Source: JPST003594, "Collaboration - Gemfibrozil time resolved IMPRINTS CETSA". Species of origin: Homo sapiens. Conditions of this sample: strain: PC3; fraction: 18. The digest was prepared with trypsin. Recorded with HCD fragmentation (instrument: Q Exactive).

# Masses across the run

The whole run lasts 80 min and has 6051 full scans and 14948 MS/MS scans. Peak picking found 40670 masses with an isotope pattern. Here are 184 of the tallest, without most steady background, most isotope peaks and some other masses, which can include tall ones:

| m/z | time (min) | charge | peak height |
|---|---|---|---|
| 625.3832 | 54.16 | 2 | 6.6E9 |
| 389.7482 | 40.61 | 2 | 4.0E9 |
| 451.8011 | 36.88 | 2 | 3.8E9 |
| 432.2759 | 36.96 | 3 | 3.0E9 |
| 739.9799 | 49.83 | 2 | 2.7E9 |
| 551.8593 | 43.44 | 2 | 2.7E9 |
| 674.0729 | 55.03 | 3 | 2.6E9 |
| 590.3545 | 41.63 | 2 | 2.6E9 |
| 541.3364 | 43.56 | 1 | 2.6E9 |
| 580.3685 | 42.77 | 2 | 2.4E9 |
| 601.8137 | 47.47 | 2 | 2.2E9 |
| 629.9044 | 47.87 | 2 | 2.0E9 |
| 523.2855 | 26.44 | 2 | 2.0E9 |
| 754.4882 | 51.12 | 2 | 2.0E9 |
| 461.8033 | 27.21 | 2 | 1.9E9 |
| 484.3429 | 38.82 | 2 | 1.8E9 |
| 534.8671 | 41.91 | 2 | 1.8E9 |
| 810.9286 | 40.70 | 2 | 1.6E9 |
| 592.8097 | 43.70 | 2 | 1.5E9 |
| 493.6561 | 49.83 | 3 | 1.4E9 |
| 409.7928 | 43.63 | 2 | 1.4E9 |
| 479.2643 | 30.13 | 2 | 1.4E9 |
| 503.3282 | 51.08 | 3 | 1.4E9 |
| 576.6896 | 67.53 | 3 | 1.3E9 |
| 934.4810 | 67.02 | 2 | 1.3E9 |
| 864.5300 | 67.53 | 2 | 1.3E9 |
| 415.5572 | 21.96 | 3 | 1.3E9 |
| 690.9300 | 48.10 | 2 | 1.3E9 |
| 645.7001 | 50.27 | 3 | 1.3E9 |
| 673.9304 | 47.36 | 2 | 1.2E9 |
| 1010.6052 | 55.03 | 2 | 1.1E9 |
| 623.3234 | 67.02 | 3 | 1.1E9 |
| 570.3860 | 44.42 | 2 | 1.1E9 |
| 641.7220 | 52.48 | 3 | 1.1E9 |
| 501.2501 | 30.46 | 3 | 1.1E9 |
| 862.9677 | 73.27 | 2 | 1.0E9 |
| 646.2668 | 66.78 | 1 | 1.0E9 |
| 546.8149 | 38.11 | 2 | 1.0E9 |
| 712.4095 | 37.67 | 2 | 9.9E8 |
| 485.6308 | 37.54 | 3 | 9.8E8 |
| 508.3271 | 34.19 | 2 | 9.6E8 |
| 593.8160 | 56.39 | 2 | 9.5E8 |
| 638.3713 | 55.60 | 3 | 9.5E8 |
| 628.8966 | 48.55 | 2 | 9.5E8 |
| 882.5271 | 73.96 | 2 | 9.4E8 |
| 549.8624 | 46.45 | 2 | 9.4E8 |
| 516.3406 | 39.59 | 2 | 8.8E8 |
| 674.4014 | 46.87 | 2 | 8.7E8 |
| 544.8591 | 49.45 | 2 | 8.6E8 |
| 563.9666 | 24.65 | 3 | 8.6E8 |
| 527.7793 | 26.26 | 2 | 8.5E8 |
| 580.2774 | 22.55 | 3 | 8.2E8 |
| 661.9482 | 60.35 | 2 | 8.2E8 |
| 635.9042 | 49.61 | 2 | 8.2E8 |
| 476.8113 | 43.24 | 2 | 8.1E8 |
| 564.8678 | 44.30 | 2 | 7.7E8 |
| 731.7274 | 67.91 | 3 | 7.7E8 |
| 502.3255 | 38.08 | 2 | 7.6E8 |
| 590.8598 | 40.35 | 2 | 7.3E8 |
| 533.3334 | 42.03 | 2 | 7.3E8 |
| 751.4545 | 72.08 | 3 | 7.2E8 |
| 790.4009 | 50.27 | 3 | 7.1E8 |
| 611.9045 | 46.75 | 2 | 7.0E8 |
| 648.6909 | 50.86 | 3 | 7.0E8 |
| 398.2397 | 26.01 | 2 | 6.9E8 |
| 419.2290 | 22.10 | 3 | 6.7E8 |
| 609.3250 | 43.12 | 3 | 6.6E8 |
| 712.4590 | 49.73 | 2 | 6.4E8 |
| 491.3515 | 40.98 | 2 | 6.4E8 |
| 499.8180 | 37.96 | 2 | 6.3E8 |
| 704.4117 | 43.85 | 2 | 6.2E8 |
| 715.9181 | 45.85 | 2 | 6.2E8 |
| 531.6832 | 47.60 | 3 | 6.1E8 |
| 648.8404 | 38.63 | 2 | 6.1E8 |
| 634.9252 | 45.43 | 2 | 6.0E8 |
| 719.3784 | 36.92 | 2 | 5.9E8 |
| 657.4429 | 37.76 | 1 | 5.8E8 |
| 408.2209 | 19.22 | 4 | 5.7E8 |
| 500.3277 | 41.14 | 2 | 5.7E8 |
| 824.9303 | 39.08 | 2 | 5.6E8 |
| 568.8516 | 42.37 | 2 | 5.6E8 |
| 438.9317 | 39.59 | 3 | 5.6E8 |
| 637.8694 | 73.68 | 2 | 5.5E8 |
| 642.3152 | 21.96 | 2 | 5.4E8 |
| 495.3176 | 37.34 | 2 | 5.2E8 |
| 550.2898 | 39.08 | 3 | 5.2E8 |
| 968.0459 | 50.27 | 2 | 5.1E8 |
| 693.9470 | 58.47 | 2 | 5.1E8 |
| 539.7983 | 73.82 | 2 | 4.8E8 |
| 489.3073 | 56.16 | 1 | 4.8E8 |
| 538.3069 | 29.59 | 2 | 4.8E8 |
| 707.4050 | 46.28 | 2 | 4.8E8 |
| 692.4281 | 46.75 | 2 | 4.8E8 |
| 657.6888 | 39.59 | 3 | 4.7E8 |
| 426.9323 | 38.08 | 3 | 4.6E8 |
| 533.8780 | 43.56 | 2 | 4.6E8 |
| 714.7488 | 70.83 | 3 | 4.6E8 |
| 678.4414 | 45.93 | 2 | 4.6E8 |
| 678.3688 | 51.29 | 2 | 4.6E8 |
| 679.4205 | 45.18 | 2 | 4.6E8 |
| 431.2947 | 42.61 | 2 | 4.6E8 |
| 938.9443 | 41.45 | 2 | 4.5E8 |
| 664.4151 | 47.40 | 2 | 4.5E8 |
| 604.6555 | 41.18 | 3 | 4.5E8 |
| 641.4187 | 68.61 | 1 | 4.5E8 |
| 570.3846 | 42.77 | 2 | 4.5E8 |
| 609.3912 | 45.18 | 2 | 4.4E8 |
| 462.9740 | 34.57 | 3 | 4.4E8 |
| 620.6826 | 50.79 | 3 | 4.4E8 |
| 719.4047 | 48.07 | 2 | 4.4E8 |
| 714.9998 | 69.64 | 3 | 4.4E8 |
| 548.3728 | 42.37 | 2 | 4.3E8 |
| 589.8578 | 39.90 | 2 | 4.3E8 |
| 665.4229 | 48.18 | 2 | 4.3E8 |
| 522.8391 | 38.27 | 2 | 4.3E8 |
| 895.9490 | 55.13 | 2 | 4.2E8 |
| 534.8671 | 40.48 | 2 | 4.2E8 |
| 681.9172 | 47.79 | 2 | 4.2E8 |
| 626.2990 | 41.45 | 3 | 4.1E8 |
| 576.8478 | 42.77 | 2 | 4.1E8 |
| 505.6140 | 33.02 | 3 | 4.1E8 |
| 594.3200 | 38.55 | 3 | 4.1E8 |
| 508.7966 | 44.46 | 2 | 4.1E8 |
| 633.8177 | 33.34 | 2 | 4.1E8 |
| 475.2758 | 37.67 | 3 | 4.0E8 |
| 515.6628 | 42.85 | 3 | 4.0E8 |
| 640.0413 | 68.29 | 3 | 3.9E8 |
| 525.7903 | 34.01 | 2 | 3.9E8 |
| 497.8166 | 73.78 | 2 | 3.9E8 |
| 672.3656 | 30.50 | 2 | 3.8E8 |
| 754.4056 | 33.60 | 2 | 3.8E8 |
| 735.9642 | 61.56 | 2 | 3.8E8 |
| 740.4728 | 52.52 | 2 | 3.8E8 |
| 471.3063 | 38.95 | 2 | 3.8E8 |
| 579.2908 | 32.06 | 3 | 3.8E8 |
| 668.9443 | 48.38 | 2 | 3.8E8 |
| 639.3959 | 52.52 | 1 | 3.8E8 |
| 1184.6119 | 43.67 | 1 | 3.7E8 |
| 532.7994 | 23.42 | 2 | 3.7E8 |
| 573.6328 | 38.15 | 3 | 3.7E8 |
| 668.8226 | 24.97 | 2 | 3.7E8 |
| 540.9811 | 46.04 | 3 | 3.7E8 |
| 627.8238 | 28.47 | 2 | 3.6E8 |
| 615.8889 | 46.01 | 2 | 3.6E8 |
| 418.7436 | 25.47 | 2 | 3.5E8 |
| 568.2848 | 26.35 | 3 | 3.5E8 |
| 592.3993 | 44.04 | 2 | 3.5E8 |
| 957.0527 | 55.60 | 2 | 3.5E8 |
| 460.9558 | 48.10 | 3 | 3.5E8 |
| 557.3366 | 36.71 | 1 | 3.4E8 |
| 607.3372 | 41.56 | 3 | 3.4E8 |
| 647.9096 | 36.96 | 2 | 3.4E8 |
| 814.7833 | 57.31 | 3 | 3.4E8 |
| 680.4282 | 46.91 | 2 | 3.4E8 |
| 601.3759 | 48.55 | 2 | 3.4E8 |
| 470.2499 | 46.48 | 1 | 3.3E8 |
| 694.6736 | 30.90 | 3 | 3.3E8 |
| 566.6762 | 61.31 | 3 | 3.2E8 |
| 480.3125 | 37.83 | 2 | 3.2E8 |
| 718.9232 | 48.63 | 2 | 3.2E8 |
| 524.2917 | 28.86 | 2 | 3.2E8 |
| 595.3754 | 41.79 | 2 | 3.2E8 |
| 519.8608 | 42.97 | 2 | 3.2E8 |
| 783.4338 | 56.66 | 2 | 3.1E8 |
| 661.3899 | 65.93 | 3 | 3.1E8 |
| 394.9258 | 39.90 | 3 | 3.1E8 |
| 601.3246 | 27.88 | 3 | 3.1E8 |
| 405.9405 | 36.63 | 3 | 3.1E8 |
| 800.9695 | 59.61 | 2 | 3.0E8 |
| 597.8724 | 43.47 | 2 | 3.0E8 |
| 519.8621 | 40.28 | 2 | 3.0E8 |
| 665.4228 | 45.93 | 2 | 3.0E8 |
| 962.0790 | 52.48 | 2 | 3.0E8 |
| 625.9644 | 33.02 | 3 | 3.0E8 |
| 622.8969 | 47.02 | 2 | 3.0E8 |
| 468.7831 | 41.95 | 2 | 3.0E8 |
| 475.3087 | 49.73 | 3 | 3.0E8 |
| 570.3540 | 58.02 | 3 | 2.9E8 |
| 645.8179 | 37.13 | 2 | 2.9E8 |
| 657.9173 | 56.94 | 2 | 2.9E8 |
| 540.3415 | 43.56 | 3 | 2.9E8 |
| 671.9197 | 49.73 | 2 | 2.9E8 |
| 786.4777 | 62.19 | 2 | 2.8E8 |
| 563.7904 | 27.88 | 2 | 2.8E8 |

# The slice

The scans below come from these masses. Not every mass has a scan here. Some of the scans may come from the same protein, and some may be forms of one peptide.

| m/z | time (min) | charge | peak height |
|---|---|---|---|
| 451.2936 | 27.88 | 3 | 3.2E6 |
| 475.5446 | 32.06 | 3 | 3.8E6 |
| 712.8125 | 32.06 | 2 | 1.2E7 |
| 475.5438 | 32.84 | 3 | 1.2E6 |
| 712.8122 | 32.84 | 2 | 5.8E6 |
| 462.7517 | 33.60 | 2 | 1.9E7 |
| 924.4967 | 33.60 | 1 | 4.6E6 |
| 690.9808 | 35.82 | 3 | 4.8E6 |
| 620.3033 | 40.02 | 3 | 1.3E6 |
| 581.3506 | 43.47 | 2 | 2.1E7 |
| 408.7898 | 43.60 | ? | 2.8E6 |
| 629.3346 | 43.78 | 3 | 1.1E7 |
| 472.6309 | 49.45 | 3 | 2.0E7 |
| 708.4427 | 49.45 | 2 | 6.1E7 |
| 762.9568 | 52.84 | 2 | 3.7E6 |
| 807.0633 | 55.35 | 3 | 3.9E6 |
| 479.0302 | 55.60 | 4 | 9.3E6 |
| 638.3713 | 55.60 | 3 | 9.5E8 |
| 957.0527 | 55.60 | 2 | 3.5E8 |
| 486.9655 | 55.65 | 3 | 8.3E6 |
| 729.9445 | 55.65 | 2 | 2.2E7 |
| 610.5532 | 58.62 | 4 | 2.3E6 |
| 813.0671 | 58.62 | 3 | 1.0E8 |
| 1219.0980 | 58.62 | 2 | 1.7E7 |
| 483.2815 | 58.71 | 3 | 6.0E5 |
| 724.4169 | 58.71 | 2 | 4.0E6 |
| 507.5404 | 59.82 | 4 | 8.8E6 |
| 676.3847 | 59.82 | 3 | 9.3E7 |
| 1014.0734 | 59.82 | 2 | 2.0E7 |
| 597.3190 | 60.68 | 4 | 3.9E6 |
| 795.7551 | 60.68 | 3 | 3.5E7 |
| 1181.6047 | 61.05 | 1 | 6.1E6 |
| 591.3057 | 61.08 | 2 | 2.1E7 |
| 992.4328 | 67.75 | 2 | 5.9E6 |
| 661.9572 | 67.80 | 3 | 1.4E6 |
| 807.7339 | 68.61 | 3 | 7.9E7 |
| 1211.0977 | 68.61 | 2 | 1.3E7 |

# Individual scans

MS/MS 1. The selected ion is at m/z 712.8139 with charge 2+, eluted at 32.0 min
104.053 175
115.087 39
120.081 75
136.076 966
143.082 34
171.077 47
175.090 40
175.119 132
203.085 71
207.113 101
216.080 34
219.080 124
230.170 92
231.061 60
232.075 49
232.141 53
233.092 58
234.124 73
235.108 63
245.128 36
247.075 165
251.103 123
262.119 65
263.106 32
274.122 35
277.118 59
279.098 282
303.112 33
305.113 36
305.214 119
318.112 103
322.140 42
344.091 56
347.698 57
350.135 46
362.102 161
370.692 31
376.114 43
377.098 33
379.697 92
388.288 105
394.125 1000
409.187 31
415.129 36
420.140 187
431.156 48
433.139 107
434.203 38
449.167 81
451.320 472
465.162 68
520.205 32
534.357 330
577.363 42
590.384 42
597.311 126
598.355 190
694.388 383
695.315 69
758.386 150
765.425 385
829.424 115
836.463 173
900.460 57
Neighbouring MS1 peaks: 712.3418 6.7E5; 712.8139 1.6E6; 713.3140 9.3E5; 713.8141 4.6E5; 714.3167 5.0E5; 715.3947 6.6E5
Candidate sequences:
1. YDDMAAC[Carbamidomethyl]M[Oxidation]K[TMTpro] (prob. 99%)
Source protein: 14-3-3 protein zeta/delta (YWHAZ, P63104)
Interpreted peaks:
b3 394.125
Y immonium 136.076
y1 451.320
y4-CH4SO 765.425
y3-CH4SO 694.388
y2-CH4SO 534.357
b2 279.098
y2 598.355
M immonium 104.053
y5-CH4SO 836.463
internal DM 247.075
internal DDM 362.102
y3 758.386
internal DM-CO 219.080
a2 251.103
intact tag 305.214
y4 829.424
internal DDMA 433.139
internal DMA 318.112
internal MA 203.085
internal DD 231.061
y5 900.460
internal AC[Carbamidomethyl] 232.075
b3-H2O 376.114
internal MA-CO 175.090
internal AA-CO 115.087
internal MAA 274.122
internal AA 143.082
internal AAC[Carbamidomethyl] 303.112

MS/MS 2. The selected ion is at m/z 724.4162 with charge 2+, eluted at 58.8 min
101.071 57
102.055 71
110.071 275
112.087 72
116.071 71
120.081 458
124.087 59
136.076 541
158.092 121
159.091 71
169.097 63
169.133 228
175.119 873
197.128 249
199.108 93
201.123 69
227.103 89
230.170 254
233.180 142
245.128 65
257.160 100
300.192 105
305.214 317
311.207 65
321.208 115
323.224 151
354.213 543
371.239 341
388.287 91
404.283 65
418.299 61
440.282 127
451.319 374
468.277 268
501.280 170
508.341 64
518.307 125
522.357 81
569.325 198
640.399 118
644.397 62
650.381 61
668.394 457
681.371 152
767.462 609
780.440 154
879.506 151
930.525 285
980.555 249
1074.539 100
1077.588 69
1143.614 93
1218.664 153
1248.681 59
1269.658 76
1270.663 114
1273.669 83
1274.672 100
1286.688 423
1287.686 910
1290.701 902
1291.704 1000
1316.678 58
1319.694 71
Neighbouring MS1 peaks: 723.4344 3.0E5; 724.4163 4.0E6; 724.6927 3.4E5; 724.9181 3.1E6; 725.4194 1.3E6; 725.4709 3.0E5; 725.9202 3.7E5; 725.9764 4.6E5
Candidate sequences:
1. [TMTpro]-YTVVYFPVR (prob. 99%)
Source protein: Glutathione S-transferase P (GSTP1, P09211)
Interpreted peaks:
y1 175.119
b4 767.462
y3-NH3 354.213
Y immonium 136.076
F immonium 120.081
b3 668.394
y3 371.239
intact tag 305.214
b5 930.525
b1 468.277
internal PV 197.128
y8 980.555
internal PV-CO 169.133
b2 569.325
y4-NH3 501.280
y6 780.440
y5 681.371
y7 879.506
a1 440.282
y4 518.307
y1-NH3 158.092
a3 640.399
internal TVV 300.192
y2-NH3 257.160
R-NH3 immonium 112.087
b6 1077.588
internal TV 201.123
internal FP 245.128
b3-H2O 650.381

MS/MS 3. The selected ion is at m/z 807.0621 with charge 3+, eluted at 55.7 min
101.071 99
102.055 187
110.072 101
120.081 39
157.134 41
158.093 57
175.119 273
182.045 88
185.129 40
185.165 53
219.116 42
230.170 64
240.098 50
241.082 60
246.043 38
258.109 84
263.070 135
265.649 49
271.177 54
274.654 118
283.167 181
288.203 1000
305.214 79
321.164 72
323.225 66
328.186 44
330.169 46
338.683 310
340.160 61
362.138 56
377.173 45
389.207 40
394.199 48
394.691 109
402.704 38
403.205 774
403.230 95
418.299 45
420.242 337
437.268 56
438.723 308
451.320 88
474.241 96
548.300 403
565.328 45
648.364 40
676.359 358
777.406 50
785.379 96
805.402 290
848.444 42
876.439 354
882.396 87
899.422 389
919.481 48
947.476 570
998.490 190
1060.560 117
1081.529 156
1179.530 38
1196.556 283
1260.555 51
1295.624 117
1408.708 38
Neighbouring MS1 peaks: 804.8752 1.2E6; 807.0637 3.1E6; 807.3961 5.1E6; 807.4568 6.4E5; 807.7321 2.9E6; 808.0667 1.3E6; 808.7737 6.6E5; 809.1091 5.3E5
Candidate sequences:
1. [TMTpro]-DQQEAALVDM[Oxidation]VND[Dehydrated]GVEDLR (prob. 70%)
2. [TMTpro]-DQQEAALVDM[Oxidation]VNDGVE[Dehydrated]DLR (prob. 10%)
Localization is not certain.
Source protein: Glutathione S-transferase P (GSTP1, P09211)
Interpreted peaks under the best match:
y2 288.203
b6 947.476
b2 548.300
y8 899.422
b3 676.359
b5 876.439
b1 420.242
b4 805.402
y11-CH4SO 1196.556
y1 175.119
y9 998.490
E immonium 102.055
y10-CH4SO 1081.529
internal DM[Oxidation] 263.070
y12-CH4SO 1295.624
b7 1060.560
Q immonium 101.071
y7 785.379
y3 403.230
y8-NH3 882.396
internal QE 258.109
intact tag 305.214
y1-NH3 158.093
internal VDM[Oxidation] 362.138
y2-NH3 271.177
y11 1260.555
a4 777.406
internal QE-H2O 240.098
a6 919.481
internal LVD 328.186
a5 848.444
internal AL-CO 157.134
a3 648.364
internal AL 185.129
y13-CH4SO 1408.708

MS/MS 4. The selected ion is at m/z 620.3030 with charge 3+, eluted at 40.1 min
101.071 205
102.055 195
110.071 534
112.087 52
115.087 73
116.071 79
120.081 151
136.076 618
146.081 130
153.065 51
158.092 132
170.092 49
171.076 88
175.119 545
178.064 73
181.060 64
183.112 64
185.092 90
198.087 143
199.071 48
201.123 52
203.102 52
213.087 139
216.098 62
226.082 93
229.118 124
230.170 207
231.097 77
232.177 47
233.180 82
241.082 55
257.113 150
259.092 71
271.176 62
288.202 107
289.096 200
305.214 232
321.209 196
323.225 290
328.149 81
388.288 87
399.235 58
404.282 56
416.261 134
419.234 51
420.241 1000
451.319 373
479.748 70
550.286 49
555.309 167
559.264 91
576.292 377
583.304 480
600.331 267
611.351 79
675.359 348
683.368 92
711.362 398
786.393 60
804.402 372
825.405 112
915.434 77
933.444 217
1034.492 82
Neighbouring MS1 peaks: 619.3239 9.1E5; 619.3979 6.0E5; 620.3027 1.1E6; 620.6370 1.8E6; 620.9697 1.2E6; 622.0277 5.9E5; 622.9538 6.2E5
Candidate sequences:
1. [TMTpro]-DYQNTEEVC[Carbamidomethyl]QLR (prob. 99%)
Source protein: Kinetochore-associated protein 1 (KNTC1, P50748)
Interpreted peaks:
b1 420.241
Y immonium 136.076
y1 175.119
b2 583.304
b3 711.362
y4 576.292
y6 804.402
y5 675.359
intact tag 305.214
y7 933.444
Q immonium 101.071
internal C[Carbamidomethyl]Q 289.096
E immonium 102.055
a2 555.309
internal NT-H2O 198.087
internal TE-H2O 213.087
y3 416.261
y1-NH3 158.092
internal EV 229.118
b4 825.405
y2 288.202
a3 683.368
y4-NH3 559.264
y8 1034.492
internal TE 231.097
y7-H2O 915.434
internal EE 259.092
internal NT 216.098
y2-NH3 271.176
y6-H2O 786.393
y3-NH3 399.235
internal EE-H2O 241.082
internal EV-CO 201.123
internal TE-CO 203.102
R-NH3 immonium 112.087

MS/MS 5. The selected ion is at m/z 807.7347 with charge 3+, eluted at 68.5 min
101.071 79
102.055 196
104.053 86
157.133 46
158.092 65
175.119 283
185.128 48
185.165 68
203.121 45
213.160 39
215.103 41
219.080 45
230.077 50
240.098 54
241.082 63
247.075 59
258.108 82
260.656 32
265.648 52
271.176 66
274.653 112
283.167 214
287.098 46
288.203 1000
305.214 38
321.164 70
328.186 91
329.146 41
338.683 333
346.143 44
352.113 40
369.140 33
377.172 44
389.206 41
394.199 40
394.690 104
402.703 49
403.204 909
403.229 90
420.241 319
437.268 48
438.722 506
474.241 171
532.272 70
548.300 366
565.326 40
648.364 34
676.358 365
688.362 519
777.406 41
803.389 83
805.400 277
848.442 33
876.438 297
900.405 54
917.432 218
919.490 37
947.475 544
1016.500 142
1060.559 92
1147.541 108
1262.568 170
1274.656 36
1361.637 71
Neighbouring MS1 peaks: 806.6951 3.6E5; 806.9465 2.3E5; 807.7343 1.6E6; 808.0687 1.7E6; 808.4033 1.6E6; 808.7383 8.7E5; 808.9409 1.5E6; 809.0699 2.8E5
Candidate sequences:
1. [TMTpro]-DQQEAALVDMVNDGVEDLR (prob. 99%)
Source protein: Glutathione S-transferase P (GSTP1, P09211)
Interpreted peaks:
y2 288.203
b6 947.475
y6 688.362
b2 548.300
b3 676.358
b1 420.241
b5 876.438
y1 175.119
b4 805.400
y8 917.432
E immonium 102.055
y11 1262.568
y9 1016.500
y10 1147.541
b7 1060.559
internal LVD 328.186
y3 403.229
M immonium 104.053
y7 803.389
internal QE 258.108
Q immonium 101.071
y12 1361.637
y4 532.272
internal LV-CO 185.165
y2-NH3 271.176
y1-NH3 158.092
internal DM 247.075
y8-NH3 900.405
internal QE-H2O 240.098
internal ND 230.077
internal AL 185.128
internal AL-CO 157.133
internal NDG 287.098
internal DM-CO 219.080
internal VDM 346.143
a4 777.406
internal VD 215.103
internal QEA 329.146
internal LV 213.160
intact tag 305.214
b9 1274.656
a3 648.364
a5 848.442

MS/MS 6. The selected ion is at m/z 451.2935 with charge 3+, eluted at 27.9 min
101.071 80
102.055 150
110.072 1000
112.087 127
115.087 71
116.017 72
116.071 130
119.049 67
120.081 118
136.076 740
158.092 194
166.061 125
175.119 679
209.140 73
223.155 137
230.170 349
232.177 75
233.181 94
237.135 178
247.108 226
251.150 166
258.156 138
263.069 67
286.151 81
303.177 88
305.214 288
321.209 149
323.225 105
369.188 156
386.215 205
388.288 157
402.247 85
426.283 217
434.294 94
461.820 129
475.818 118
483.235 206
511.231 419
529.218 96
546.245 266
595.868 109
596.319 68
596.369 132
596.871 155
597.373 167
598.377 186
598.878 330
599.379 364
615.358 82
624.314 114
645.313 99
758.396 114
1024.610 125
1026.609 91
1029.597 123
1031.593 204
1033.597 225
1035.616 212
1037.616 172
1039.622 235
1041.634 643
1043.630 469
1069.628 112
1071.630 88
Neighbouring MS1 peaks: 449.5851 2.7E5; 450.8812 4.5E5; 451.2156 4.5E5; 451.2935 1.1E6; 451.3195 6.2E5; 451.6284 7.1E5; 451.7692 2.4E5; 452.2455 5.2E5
Candidate sequences:
1. [TMTpro]-K[TMTpro]NVVGAR (prob. 80%)
Source protein: 14-3-3 protein zeta/delta (YWHAZ, P63104) (or a close relative), if the peptide is right
Interpreted peaks:
y1 175.119
intact tag 305.214
b2(2+) 426.283
y1-NH3 158.092
R-NH3 immonium 112.087
b3(2+) 475.818
y3 303.177
y4 402.247
y6 615.358
y3-NH3 286.151

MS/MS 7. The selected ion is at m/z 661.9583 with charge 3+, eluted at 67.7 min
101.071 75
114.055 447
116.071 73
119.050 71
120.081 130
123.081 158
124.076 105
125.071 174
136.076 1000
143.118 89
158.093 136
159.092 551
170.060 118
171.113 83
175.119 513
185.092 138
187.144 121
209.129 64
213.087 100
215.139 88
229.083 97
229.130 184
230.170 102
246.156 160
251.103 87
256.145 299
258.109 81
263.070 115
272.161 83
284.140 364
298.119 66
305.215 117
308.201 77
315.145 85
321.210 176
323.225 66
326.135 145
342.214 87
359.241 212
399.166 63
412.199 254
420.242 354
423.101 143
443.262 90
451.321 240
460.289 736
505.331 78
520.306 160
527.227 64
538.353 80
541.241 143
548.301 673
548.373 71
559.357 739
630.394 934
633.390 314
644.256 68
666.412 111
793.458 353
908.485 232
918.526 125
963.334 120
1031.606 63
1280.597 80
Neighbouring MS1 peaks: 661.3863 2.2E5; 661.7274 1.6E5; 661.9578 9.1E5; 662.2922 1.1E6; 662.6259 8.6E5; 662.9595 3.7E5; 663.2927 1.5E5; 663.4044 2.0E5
Candidate sequences:
1. [Acetyl]-ADPWQEC[Carbamidomethyl]M[Oxidation]DYAVTLAR (prob. 99%)
Source protein: Inositol monophosphatase 1 (IMPA1, P29218)
Interpreted peaks:
Y immonium 136.076
y6 630.394
y5 559.357
y4 460.289
W immonium 159.092
y1 175.119
b1 114.055
internal PW 284.140
y7 793.458
internal PW-CO 256.145
internal PWQ 412.199
y8 908.485
y3 359.241
y2-NH3 229.130
y2 246.156
b3 326.135
internal C[Carbamidomethyl]M[Oxidation]D 423.101
internal PWQE 541.241
internal DP-CO 185.092
y1-NH3 158.093
internal TL-CO 187.144
internal M[Oxidation]D 263.070
internal DP 213.087
b2 229.083
y4-NH3 443.262
internal AV-CO 143.118
internal TL 215.139
y3-NH3 342.214
internal WQ 315.145
internal AV 171.113
internal AVT 272.161
internal QE 258.109
y11-CH4SO 1280.597
Q immonium 101.071
internal DPWQ 527.227
internal DPW 399.166

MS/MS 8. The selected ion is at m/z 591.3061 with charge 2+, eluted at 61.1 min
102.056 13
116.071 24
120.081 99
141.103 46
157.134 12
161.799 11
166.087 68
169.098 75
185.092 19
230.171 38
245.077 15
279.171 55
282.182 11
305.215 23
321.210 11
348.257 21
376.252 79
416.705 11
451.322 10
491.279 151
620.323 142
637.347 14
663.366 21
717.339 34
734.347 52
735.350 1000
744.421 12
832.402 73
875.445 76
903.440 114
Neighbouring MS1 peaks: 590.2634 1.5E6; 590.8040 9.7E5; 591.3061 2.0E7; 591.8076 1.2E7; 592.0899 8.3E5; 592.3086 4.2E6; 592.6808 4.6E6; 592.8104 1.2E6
Candidate sequences:
1. [TMTpro]-ADEDPALF (prob. 99%)
Source protein: Phosphatidylinositol transfer protein beta isoform (PITPNB, P48739)
Interpreted peaks:
b4 735.350
b2 491.279
b3 620.323
b6 903.440
F immonium 120.081
b1 376.252
a6 875.445
internal PA 169.098
b5 832.402
y1 166.087
y2 279.171
internal PA-CO 141.103
b4-H2O 717.339
intact tag 305.215
a1 348.257
internal DE 245.077
E immonium 102.056
internal PAL 282.182

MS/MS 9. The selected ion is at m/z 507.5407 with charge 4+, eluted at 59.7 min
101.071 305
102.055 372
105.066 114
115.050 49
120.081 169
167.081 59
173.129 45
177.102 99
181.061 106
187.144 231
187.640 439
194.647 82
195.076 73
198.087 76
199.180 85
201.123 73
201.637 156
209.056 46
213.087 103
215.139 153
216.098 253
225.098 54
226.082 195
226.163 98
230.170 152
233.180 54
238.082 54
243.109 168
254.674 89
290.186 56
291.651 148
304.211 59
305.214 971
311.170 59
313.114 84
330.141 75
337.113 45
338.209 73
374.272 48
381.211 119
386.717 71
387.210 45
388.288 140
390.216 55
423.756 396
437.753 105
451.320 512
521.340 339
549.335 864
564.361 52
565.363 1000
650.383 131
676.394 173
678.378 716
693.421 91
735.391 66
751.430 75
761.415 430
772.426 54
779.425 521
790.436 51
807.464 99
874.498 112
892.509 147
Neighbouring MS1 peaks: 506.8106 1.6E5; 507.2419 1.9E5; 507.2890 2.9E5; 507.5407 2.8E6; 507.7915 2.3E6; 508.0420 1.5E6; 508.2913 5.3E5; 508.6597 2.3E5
Candidate sequences:
1. [TMTpro]-PFETLLSQNQGGK[TMTpro] (prob. 99%)
Source protein: Glutathione S-transferase P (GSTP1, P09211)
Interpreted peaks:
y3 565.363
intact tag 305.214
b2 549.335
b3 678.378
b4 779.425
y1 451.320
b4-H2O 761.415
E immonium 102.055
a2 521.340
Q immonium 101.071
internal SQ 216.098
internal TL-CO 187.144
y4-NH3 676.394
F immonium 120.081
internal QN 243.109
internal TL 215.139
b5 892.509
a3 650.383
b5-H2O 874.498
y5 807.464
y1(2+) 226.163
y4 693.421
y2(2+) 254.674
internal SQ-H2O 198.087
a4 751.430
internal SQN 330.141
internal LS 201.123
y5-NH3 790.436
internal GG 115.050
a1 374.272
internal LS-CO 173.129

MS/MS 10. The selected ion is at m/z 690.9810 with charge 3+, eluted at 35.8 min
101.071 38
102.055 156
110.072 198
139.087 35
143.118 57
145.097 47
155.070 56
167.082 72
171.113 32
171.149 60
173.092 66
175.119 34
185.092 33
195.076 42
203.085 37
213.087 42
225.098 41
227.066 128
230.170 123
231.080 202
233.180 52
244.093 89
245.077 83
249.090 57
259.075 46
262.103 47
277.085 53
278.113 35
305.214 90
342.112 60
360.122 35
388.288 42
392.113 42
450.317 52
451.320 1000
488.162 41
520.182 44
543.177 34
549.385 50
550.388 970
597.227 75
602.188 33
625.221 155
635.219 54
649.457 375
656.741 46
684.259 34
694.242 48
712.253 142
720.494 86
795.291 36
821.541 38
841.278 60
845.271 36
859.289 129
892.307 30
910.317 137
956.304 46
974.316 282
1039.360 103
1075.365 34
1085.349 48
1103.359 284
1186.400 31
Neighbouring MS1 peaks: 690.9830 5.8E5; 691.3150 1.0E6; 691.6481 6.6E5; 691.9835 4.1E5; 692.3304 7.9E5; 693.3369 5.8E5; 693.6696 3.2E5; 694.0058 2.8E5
Candidate sequences:
1. [Acetyl]-SDQDHSM[Oxidation]DEM[Oxidation]TAVVK[TMTpro] (prob. 99%)
Source protein: Transcription factor Sp1 (SP1, P08047)
Interpreted peaks:
y1 451.320
y2 550.388
y3 649.457
b9 1103.359
b8 974.316
internal M[Oxidation]T-H2O 231.080
H immonium 110.072
a1 102.055
b5 625.221
b6 712.253
b8-CH4SO 910.317
b7 859.289
b2-H2O 227.066
b9-CH4SO 1039.360
intact tag 305.214
internal DQ 244.093
y4 720.494
b2 245.077
a5 597.227
internal TA 173.092
b7-H2O 841.278
internal AV-CO 143.118
internal M[Oxidation]T 249.090
internal EM[Oxidation] 277.085
b6-H2O 694.242
b9-H2O 1085.349
internal TA-CO 145.097
internal EM[Oxidation]-H2O 259.075
b8-H2O 956.304
internal M[Oxidation]DE 392.113
b4 488.162
internal HS 225.098
Q immonium 101.071
y5 821.541
b7-CH4SO 795.291
a9 1075.365
b9-H2O(2+) 543.177
a6 684.259
internal AV 171.113
b10-CH4SO 1186.400

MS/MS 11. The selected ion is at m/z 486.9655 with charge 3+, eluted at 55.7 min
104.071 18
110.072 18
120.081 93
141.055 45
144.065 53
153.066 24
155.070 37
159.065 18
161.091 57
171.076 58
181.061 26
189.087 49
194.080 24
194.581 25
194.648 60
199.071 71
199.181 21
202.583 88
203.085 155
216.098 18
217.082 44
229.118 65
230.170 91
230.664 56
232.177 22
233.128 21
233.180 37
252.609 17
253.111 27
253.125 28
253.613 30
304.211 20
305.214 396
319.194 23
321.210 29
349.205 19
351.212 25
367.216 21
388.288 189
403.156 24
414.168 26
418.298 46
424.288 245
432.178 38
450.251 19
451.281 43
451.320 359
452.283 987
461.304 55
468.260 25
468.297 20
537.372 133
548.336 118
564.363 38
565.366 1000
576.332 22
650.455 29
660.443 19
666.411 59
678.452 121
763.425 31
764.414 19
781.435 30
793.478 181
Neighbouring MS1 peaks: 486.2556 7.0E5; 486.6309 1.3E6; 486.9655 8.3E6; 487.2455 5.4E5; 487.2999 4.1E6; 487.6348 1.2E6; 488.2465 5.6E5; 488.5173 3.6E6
Candidate sequences:
1. [TMTpro]-FLLDTNK[TMTpro] (prob. 90%)
Source protein: DNA replication licensing factor MCM6 (MCM6, Q14566)
Interpreted peaks:
b2 565.366
b1 452.283
intact tag 305.214
y1 451.320
a1 424.288
b4 793.478
a2 537.372
b3 678.452
y2-NH3 548.336
F immonium 120.081
internal DT-H2O 199.071
internal LD 229.118
y3 666.411
internal DT-CO 189.087
internal DT 217.082
y4-H2O 763.425
y4 781.435
a3 650.455
b3-H2O 660.443
y4-NH3 764.414
internal TN 216.098

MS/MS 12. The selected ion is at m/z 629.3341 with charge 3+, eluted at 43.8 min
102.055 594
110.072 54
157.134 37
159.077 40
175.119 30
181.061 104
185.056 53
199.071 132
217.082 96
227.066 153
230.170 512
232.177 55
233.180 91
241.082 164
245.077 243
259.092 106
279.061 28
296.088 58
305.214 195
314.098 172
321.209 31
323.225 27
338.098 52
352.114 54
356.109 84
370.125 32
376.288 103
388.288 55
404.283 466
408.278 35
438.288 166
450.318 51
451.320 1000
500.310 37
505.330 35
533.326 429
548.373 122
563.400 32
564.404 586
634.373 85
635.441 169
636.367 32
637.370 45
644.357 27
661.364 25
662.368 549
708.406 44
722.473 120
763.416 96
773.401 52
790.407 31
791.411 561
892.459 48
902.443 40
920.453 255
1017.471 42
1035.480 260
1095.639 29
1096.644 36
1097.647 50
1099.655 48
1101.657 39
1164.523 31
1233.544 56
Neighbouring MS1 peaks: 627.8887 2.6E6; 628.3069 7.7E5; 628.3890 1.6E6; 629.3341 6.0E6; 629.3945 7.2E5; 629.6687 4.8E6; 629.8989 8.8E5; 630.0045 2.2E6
Candidate sequences:
1. [TMTpro]-VEEEEDESALK[TMTpro] (prob. 99%)
Source protein: DNA replication licensing factor MCM6 (MCM6, Q14566)
Interpreted peaks:
y1 451.320
E immonium 102.055
y2 564.404
b4 791.411
b3 662.368
b1 404.283
b2 533.326
b6 1035.480
b5 920.453
internal ED 245.077
intact tag 305.214
y3 635.441
internal EE-H2O 241.082
internal ED-H2O 227.066
internal ES-H2O 199.071
y4 722.473
internal EE 259.092
a1 376.288
internal ES 217.082
a4 763.416
a3 634.373
b8-H2O 1233.544
b4-H2O 773.401
a5 892.459
b6-H2O 1017.471
b5-H2O 902.443
internal SA 159.077
a2 505.330
b7 1164.523
b3-H2O 644.357

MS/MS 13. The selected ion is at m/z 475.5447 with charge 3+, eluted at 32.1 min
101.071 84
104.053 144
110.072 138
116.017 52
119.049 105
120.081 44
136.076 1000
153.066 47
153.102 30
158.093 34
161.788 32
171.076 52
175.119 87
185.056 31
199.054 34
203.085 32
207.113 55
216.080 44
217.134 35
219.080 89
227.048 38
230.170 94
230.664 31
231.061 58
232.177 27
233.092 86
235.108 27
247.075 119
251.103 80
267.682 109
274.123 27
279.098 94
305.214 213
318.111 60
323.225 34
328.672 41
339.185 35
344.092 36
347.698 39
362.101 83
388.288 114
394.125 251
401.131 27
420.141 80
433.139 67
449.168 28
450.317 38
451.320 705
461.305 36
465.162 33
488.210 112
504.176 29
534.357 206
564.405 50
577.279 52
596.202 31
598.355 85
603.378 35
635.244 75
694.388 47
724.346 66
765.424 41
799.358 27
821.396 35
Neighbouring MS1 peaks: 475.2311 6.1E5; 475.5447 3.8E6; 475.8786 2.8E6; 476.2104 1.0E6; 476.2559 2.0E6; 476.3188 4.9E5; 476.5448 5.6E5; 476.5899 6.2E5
The same neutral mass as scan 1, in a different charge state and at about the same time. The peaks in common include scan 1's b2, b3, y1 and y2.
Candidate sequences:
1. YDDMAAC[Carbamidomethyl]M[Oxidation]K[TMTpro] (prob. 98%)
Source protein: 14-3-3 protein zeta/delta (YWHAZ, P63104)
Interpreted peaks:
Y immonium 136.076
y1 451.320
b3 394.125
intact tag 305.214
y2-CH4SO 534.357
M immonium 104.053
internal DM 247.075
b2 279.098
internal DM-CO 219.080
y2 598.355
internal DDM 362.101
a2 251.103
internal DDMA 433.139
internal DMA 318.111
internal DD 231.061
y3-CH4SO 694.388
y4-CH4SO 765.424
internal MA 203.085
b5 596.202
internal MAA 274.123

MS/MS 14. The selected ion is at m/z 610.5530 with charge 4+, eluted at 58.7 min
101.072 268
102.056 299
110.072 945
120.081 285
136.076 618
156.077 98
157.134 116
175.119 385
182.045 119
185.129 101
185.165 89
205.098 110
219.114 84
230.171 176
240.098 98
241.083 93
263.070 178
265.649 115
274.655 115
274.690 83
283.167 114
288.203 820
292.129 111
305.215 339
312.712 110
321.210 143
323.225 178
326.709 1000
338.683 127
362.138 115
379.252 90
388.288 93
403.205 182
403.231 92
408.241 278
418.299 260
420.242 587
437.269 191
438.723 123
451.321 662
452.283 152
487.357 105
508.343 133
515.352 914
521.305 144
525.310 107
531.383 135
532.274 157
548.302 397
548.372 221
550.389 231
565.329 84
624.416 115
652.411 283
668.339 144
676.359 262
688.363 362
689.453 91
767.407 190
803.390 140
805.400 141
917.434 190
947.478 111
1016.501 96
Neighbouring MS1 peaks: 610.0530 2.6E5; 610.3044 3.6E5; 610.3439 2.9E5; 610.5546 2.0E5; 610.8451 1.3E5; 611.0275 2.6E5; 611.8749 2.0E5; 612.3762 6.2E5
Candidate sequences:
1. [TMTpro]-DQQEAALVDM[Oxidation]VNDGVEDLR picked at isotope +2 (prob. 99%)
Source protein: Glutathione S-transferase P (GSTP1, P09211)
Interpreted peaks:
y2 288.203
b1 420.242
b2 548.302
y1 175.119
y6 688.363
intact tag 305.215
E immonium 102.056
Q immonium 101.072
b3 676.359
y8 917.434
y4 532.274
b4 805.400
y7 803.390
internal VDM[Oxidation] 362.138
b6 947.478
y9 1016.501
y3 403.231

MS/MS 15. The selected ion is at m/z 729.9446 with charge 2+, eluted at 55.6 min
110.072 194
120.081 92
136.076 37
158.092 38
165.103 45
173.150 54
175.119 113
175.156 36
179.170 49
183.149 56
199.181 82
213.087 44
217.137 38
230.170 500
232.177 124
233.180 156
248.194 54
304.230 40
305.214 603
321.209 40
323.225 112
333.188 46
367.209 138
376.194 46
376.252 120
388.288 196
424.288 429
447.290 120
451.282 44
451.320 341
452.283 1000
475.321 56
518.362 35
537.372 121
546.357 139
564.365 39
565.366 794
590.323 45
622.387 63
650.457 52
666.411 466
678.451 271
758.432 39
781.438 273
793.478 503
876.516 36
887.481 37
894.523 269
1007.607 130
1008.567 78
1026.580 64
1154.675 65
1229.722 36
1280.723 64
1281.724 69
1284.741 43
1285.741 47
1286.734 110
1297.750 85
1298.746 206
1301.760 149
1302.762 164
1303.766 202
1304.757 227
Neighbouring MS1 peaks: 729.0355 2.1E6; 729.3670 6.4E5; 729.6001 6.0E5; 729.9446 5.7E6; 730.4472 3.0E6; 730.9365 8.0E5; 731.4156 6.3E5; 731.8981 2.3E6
Same neutral mass as scan 11, in a different charge state and at about the same time. The peaks in common include scan 11's b1, b2, b3, b4, y1, y3 and y4.
Candidate sequences:
1. [TMTpro]-FLLDTNK[TMTpro] (prob. 90%)
2. [TMTpro]-FIIDNTK[TMTpro] (prob. 10%)
Different peptides fit this precursor.
Source protein: DNA replication licensing factor MCM6 (MCM6, Q14566)
Interpreted peaks under the best match:
b1 452.283
b2 565.366
intact tag 305.214
b4 793.478
y3 666.411
a1 424.288
y1 451.320
y4 781.438
b3 678.451
b5 894.523
y6 1007.607
a2 537.372
F immonium 120.081
b6 1008.567
a3 650.457
b5-H2O 876.516

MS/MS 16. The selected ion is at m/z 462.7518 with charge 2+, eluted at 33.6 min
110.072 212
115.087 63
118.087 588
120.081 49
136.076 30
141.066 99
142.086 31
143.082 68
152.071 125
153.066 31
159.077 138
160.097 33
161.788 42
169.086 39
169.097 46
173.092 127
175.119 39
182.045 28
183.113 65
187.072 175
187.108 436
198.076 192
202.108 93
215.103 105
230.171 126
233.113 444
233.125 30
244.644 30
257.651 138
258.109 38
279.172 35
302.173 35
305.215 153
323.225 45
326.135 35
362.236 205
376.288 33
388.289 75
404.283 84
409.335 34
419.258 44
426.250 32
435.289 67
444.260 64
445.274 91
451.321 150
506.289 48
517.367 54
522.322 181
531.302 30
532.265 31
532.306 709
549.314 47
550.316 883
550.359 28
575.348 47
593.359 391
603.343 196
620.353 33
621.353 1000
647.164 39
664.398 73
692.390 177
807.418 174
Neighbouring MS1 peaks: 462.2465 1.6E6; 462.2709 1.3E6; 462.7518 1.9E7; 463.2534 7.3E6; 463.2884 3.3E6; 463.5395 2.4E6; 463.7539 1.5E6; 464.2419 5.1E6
Candidate sequences:
1. [TMTpro]-GTSAADV (prob. 90%)
Source protein: Phosphatidylinositol transfer protein beta isoform (PITPNB, P48739)
Interpreted peaks:
b4 621.353
b3 550.316
b3-H2O 532.306
y1 118.087
y2 233.113
a4 593.359
b1 362.236
b4-H2O 603.343
a3 522.322
b5 692.390
internal AD 187.072
b6 807.418
intact tag 305.215
internal SA 159.077
y2-H2O 215.103
internal SA-H2O 141.066
b2-H2O 445.274
a5 664.398
internal AA 143.082
a2 435.289
internal AA-CO 115.087
internal AAD 258.109

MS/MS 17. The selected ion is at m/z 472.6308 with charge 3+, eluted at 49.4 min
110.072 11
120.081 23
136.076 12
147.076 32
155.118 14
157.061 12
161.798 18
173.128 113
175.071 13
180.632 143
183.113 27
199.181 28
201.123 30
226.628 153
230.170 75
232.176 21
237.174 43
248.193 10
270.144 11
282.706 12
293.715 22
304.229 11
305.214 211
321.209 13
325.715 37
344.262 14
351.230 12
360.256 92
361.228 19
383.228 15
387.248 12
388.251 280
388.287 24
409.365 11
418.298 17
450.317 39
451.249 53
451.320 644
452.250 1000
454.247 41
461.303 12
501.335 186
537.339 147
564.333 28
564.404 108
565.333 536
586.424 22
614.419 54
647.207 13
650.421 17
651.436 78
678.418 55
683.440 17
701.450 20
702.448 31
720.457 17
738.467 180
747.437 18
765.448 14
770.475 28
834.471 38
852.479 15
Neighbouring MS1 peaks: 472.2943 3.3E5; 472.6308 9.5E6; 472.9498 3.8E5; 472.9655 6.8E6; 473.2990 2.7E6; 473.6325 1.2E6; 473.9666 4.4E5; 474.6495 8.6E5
Candidate sequences:
1. [TMTpro]-M[Oxidation]LISSIK[TMTpro] (prob. 99%)
Source protein: Inositol monophosphatase 1 (IMPA1, P29218)
Interpreted peaks:
b1 452.250
y1 451.320
b2 565.333
intact tag 305.214
b2-CH4SO 501.335
y4 738.467
a2 537.339
internal IS-CO 173.128
y2 564.404
y3 651.436
b3 678.418
b3-CH4SO 614.419
b5-H2O 834.471
internal SS-CO 147.076
internal IS 201.123
internal IS-H2O 183.113
b4-CH4SO 701.450
y4-NH3(2+) 361.228
b4-H2O 747.437
y4-H2O 720.457
a3 650.421
b5 852.479
b4 765.448
internal SS 175.071
y2(2+) 282.706
internal SS-H2O 157.061

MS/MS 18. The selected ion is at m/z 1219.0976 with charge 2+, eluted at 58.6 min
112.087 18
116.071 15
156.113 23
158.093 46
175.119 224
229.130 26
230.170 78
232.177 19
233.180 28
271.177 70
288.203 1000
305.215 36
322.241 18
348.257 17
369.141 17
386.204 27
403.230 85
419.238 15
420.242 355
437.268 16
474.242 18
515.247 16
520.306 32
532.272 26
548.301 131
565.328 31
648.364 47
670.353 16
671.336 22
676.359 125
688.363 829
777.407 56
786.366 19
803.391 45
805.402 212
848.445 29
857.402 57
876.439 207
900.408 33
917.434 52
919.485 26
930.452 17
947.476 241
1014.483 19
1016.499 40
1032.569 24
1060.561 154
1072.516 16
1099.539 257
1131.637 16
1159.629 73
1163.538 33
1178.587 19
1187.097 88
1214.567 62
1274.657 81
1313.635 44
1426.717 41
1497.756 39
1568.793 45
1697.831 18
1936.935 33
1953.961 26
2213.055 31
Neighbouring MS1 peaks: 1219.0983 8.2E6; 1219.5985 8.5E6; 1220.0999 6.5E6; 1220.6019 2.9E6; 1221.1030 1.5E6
Compared with scan 5, the neutral mass is about 16.00 Da heavier. Recurring here: that scan's y1, y2, y3, y4, y6, y7, y8 and y9. Moved by the same mass: that scan's y10 to 1163.538.
Candidate sequences:
1. [TMTpro]-DQQEAALVDM[Oxidation]VNDGVEDLR (prob. 99%)
Source protein: Glutathione S-transferase P (GSTP1, P09211)
Interpreted peaks:
y2 288.203
y6 688.363
b1 420.242
y10-CH4SO 1099.539
b6 947.476
y1 175.119
b4 805.402
b5 876.439
b7 1060.561
b2 548.301
b3 676.359
prec-CH4SO(2+) 1187.097
y3 403.230
b9 1274.657
b8 1159.629
y2-NH3 271.177
y11-CH4SO 1214.567
a4 777.407
y8 917.434
a3 648.364
y1-NH3 158.093
y7 803.391
y15-CH4SO 1568.793
y12-CH4SO 1313.635
y13-CH4SO 1426.717
y9 1016.499
y14-CH4SO 1497.756
intact tag 305.215
y10 1163.538
y8-NH3 900.408
a2 520.306
a5 848.445
y3-NH3 386.204
y18-CH4SO 1953.961
a6 919.485
y4 532.272
a7 1032.569
y6-NH3 671.336
y7-NH3 786.366
y16-CH4SO 1697.831
R-NH3 immonium 112.087
b6-NH3 930.452
a8 1131.637
y6-H2O 670.353
y4-NH3 515.247

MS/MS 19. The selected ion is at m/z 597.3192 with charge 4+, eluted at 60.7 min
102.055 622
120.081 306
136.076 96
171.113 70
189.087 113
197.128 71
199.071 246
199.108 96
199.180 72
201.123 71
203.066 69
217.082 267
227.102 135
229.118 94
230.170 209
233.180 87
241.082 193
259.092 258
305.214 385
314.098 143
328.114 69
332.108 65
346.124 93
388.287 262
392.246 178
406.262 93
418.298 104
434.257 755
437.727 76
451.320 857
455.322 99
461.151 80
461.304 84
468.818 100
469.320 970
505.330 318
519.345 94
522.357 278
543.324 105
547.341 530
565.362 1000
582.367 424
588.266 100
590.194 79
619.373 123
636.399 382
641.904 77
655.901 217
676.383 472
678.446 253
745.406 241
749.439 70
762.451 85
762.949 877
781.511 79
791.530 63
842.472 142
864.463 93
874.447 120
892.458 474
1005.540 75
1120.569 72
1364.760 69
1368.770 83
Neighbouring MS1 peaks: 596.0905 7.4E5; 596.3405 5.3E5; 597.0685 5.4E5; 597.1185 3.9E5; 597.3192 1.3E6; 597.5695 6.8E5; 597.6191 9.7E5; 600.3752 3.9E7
Candidate sequences:
1. [TMTpro]-EIESEIDSEEELINK[TMTpro] picked at isotope +1 (prob. 99%)
Source protein: DNA replication licensing factor MCM6 (MCM6, Q14566)
Interpreted peaks:
y2 565.362
y1 451.320
b1 434.257
E immonium 102.055
b2 547.341
b5 892.458
b3 676.383
intact tag 305.214
y3 678.446
b4-H2O 745.406
internal DSE-H2O 314.098
b5-H2O 874.447
a2 519.345
a5 864.463
internal ESE 346.124
a1 406.262
internal DSEE 461.151
b6 1005.540
b7 1120.569
internal ESE-H2O 328.114
internal DSE 332.108
y4 791.530

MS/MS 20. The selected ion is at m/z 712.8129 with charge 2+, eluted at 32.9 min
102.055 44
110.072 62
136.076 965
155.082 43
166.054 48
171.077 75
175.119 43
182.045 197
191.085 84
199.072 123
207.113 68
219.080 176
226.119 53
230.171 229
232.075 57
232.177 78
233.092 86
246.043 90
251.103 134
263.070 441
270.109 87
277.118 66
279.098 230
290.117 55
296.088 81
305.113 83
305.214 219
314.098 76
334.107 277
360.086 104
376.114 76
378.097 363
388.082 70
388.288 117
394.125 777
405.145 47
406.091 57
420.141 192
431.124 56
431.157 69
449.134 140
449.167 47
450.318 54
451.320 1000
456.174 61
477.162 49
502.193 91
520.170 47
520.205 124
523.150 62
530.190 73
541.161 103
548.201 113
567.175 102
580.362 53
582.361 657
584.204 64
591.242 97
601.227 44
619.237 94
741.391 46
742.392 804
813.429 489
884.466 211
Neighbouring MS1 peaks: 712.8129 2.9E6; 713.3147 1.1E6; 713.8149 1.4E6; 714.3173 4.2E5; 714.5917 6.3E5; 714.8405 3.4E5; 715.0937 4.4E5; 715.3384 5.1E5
Same neutral mass as scan 13, in a different charge state. A modification may sit on another residue here, which would move the fragments between the two sites. The peaks in common include scan 13's b2, b3 and y1.
Candidate sequences:
1. YDDM[Oxidation]AAC[Carbamidomethyl]MK[TMTpro] (prob. 99%)
Source protein: 14-3-3 protein zeta/delta (YWHAZ, P63104)
Interpreted peaks:
y1 451.320
Y immonium 136.076
y3 742.392
b3 394.125
y2 582.361
y4 813.429
internal DM[Oxidation] 263.070
internal DDM[Oxidation] 378.097
internal DM[Oxidation]A 334.107
b2 279.098
intact tag 305.214
y5 884.466
internal M[Oxidation]A 219.080
internal DDM[Oxidation]A 449.134
a2 251.103
b5-CH4SO 548.201
b4 541.161
b6-CH4SO 619.237
internal M[Oxidation]A-CO 191.085
b3-H2O 376.114
b4-H2O 523.150
internal AC[Carbamidomethyl] 232.075
internal M[Oxidation]AA 290.117
b4-CH4SO 477.162
internal DM[Oxidation]AA 405.145

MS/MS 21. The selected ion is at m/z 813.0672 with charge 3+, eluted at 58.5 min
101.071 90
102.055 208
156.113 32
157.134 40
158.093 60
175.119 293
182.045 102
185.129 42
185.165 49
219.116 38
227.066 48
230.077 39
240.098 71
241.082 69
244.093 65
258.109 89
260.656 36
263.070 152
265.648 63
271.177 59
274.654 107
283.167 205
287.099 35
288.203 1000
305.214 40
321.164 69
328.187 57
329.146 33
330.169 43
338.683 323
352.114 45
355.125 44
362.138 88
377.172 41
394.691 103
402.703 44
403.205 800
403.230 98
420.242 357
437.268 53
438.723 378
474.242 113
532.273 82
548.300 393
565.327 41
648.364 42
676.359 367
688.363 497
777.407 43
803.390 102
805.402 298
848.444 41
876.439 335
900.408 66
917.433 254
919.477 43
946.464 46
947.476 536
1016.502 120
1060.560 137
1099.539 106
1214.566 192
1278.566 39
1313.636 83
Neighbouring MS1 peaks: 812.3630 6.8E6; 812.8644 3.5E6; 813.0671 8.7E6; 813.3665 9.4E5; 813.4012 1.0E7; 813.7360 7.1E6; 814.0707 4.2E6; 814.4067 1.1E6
Same neutral mass as scan 18, at another charge and at about the same time. The peaks in common include that scan's y1, y2, y3, y4, y6, y7, y8 and y9.
Candidate sequences:
1. [TMTpro]-DQQEAALVDM[Oxidation]VNDGVEDLR (prob. 99%)
Source protein: Glutathione S-transferase P (GSTP1, P09211)
Interpreted peaks:
y2 288.203
b6 947.476
y6 688.363
b2 548.300
b3 676.359
b1 420.242
b5 876.439
b4 805.402
y1 175.119
y8 917.433
E immonium 102.055
y11-CH4SO 1214.566
internal DM[Oxidation] 263.070
b7 1060.560
y9 1016.502
y10-CH4SO 1099.539
y7 803.390
y3 403.230
Q immonium 101.071
internal QE 258.109
internal VDM[Oxidation] 362.138
y12-CH4SO 1313.636
y4 532.273
internal QE-H2O 240.098
y8-NH3 900.408
y1-NH3 158.093
y2-NH3 271.177
internal LVD 328.187
a4 777.407
a6 919.477
internal AL 185.129
a3 648.364
a5 848.444
intact tag 305.214
internal AL-CO 157.134
internal ND 230.077
y11 1278.566
internal NDG 287.099
internal QEA 329.146

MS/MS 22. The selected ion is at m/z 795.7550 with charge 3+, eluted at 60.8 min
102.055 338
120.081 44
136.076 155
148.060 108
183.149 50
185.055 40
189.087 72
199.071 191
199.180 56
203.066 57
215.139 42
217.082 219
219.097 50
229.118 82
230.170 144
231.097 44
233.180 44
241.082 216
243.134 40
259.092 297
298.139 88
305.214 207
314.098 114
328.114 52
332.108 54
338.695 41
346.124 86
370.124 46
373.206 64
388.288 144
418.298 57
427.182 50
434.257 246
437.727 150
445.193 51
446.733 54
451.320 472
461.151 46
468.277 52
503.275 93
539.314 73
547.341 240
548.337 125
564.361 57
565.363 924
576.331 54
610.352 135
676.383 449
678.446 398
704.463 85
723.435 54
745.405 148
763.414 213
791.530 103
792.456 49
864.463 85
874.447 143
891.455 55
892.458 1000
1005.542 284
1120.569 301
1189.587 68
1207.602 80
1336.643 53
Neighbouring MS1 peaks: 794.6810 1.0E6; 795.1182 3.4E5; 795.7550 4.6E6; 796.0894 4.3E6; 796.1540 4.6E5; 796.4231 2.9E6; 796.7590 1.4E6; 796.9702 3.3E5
Candidate sequences:
1. [TMTpro]-EIESEIDSEEELINK[TMTpro] (prob. 99%)
Source protein: DNA replication licensing factor MCM6 (MCM6, Q14566)
Interpreted peaks:
b5 892.458
y2 565.363
y1 451.320
b3 676.383
y3 678.446
E immonium 102.055
b7 1120.569
internal EE 259.092
b6 1005.542
b1 434.257
b2 547.341
internal ES 217.082
internal EE-H2O 241.082
b4 763.414
intact tag 305.214
internal ES-H2O 199.071
b4-H2O 745.405
b5-H2O 874.447
y2-NH3 548.337
internal DSE-H2O 314.098
y4 791.530
internal ESE 346.124
a5 864.463
internal ID 229.118
b8 1207.602
internal ES-CO 189.087
b8-H2O 1189.587
internal DS 203.066
internal DSE 332.108
b9 1336.643
internal ESE-H2O 328.114
internal SEID 445.193
internal DSEE 461.151
internal EE-CO 231.097
internal IE-CO 215.139
internal DS-H2O 185.055
internal IE 243.134

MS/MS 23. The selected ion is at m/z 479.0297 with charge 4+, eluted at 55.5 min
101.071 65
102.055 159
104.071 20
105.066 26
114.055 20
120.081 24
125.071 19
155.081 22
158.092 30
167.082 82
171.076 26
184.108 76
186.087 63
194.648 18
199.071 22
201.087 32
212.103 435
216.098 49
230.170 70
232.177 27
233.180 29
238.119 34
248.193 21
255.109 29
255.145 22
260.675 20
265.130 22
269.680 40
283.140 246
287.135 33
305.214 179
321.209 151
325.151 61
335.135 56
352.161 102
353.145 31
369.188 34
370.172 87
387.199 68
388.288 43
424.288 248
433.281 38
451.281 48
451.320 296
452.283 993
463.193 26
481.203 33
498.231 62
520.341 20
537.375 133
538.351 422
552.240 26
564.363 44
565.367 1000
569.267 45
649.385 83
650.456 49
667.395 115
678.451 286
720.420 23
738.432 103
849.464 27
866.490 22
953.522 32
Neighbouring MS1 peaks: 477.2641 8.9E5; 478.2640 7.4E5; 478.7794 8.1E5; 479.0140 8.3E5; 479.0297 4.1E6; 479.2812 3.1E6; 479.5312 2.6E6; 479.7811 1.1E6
Candidate sequences:
1. [TMTpro]-FLIPNASQAESK[TMTpro] (prob. 99%)
Source protein: 14-3-3 protein zeta/delta (YWHAZ, P63104)
Interpreted peaks:
b2 565.367
b1 452.283
internal PN 212.103
y2 538.351
y1 451.320
b3 678.451
a1 424.288
internal PNA 283.140
intact tag 305.214
E immonium 102.055
a2 537.375
y3 667.395
y4 738.432
internal PNAS 370.172
y3-H2O 649.385
internal PN-CO 184.108
Q immonium 101.071
internal NA 186.087
internal PNASQ 498.231
internal SQ 216.098
a3 650.456
internal PNASQA 569.267
y2(2+) 269.680
internal ASQ 287.135
internal AE 201.087
y6 953.522
internal NA-CO 158.092
y5-NH3 849.464
F immonium 120.081
y4-H2O 720.420
y5 866.490
y2-H2O(2+) 260.675
y2-H2O 520.341

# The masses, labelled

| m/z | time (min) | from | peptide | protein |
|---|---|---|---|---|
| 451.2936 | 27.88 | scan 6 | [TMTpro]-K[TMTpro]NVVGAR (uncertain) | YWHAZ (or a close relative), if the peptide is right |
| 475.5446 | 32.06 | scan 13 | YDDMAAC[Carbamidomethyl]M[Oxidation]K[TMTpro] | YWHAZ |
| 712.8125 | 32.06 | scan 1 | YDDMAAC[Carbamidomethyl]M[Oxidation]K[TMTpro] | YWHAZ |
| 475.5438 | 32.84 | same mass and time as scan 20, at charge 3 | YDDM[Oxidation]AAC[Carbamidomethyl]MK[TMTpro] | YWHAZ |
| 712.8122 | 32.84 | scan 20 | YDDM[Oxidation]AAC[Carbamidomethyl]MK[TMTpro] | YWHAZ |
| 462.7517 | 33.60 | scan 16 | [TMTpro]-GTSAADV | PITPNB |
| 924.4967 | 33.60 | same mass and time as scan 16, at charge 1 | [TMTpro]-GTSAADV | PITPNB |
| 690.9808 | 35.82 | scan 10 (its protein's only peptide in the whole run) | [Acetyl]-SDQDHSM[Oxidation]DEM[Oxidation]TAVVK[TMTpro] | SP1 (rests on one peptide) |
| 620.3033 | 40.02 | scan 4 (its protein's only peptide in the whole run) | [TMTpro]-DYQNTEEVC[Carbamidomethyl]QLR | KNTC1 (rests on one peptide) |
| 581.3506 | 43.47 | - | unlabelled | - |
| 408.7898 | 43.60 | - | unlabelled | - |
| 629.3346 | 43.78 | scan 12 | [TMTpro]-VEEEEDESALK[TMTpro] | MCM6 |
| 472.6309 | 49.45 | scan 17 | [TMTpro]-M[Oxidation]LISSIK[TMTpro] | IMPA1 |
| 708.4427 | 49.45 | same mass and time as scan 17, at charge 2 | [TMTpro]-M[Oxidation]LISSIK[TMTpro] | IMPA1 |
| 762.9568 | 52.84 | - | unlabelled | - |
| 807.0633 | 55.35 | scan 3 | [TMTpro]-DQQEAALVDM[Oxidation]VND[Dehydrated]GVEDLR (site uncertain) | GSTP1 |
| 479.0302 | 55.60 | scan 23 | [TMTpro]-FLIPNASQAESK[TMTpro] | YWHAZ |
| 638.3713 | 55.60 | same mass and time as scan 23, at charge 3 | [TMTpro]-FLIPNASQAESK[TMTpro] | YWHAZ |
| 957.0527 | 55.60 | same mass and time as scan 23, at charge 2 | [TMTpro]-FLIPNASQAESK[TMTpro] | YWHAZ |
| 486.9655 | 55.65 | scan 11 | [TMTpro]-FLLDTNK[TMTpro] | MCM6 |
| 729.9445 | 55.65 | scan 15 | [TMTpro]-FLLDTNK[TMTpro] | MCM6 |
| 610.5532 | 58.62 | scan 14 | [TMTpro]-DQQEAALVDM[Oxidation]VNDGVEDLR picked at isotope +2 | GSTP1 |
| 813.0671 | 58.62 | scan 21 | [TMTpro]-DQQEAALVDM[Oxidation]VNDGVEDLR | GSTP1 |
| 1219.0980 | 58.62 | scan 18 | [TMTpro]-DQQEAALVDM[Oxidation]VNDGVEDLR | GSTP1 |
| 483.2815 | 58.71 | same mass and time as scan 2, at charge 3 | [TMTpro]-YTVVYFPVR | GSTP1 |
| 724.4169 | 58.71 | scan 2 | [TMTpro]-YTVVYFPVR | GSTP1 |
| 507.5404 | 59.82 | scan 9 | [TMTpro]-PFETLLSQNQGGK[TMTpro] | GSTP1 |
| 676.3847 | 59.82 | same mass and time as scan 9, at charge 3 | [TMTpro]-PFETLLSQNQGGK[TMTpro] | GSTP1 |
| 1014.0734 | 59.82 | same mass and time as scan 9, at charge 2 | [TMTpro]-PFETLLSQNQGGK[TMTpro] | GSTP1 |
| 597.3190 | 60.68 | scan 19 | [TMTpro]-EIESEIDSEEELINK[TMTpro] picked at isotope +1 | MCM6 |
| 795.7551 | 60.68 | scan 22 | [TMTpro]-EIESEIDSEEELINK[TMTpro] | MCM6 |
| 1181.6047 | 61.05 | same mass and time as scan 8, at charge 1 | [TMTpro]-ADEDPALF | PITPNB |
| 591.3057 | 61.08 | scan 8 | [TMTpro]-ADEDPALF | PITPNB |
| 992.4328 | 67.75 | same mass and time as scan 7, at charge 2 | [Acetyl]-ADPWQEC[Carbamidomethyl]M[Oxidation]DYAVTLAR | IMPA1 |
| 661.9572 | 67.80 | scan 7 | [Acetyl]-ADPWQEC[Carbamidomethyl]M[Oxidation]DYAVTLAR | IMPA1 |
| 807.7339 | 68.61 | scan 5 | [TMTpro]-DQQEAALVDMVNDGVEDLR | GSTP1 |
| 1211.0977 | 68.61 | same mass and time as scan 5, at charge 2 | [TMTpro]-DQQEAALVDMVNDGVEDLR | GSTP1 |

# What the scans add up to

- Scans 1, 13, 20 and 23: 2 peptides of 14-3-3 protein zeta/delta (YWHAZ, P63104). These scans cover residues 19-27 and 104-115 of its 245 residues. Scan 6 may belong here too.
- Scans 2, 3, 5, 9, 14, 18 and 21: 3 peptides of Glutathione S-transferase P (GSTP1, P09211). These scans cover residues 4-12, 83-101 and 129-141 of its 210 residues.
- Scans 7 and 17: 2 peptides of Inositol monophosphatase 1 (IMPA1, P29218). These scans cover residues 2-17 and 53-59 of its 277 residues.
- Scans 8 and 16: 2 peptides of Phosphatidylinositol transfer protein beta isoform (PITPNB, P48739). These scans cover residues 156-163 and 265-271 of its 271 residues.
- Scans 11, 12, 15, 19 and 22: 3 peptides of DNA replication licensing factor MCM6 (MCM6, Q14566). These scans cover residues 191-197, 734-744 and 755-769 of its 821 residues.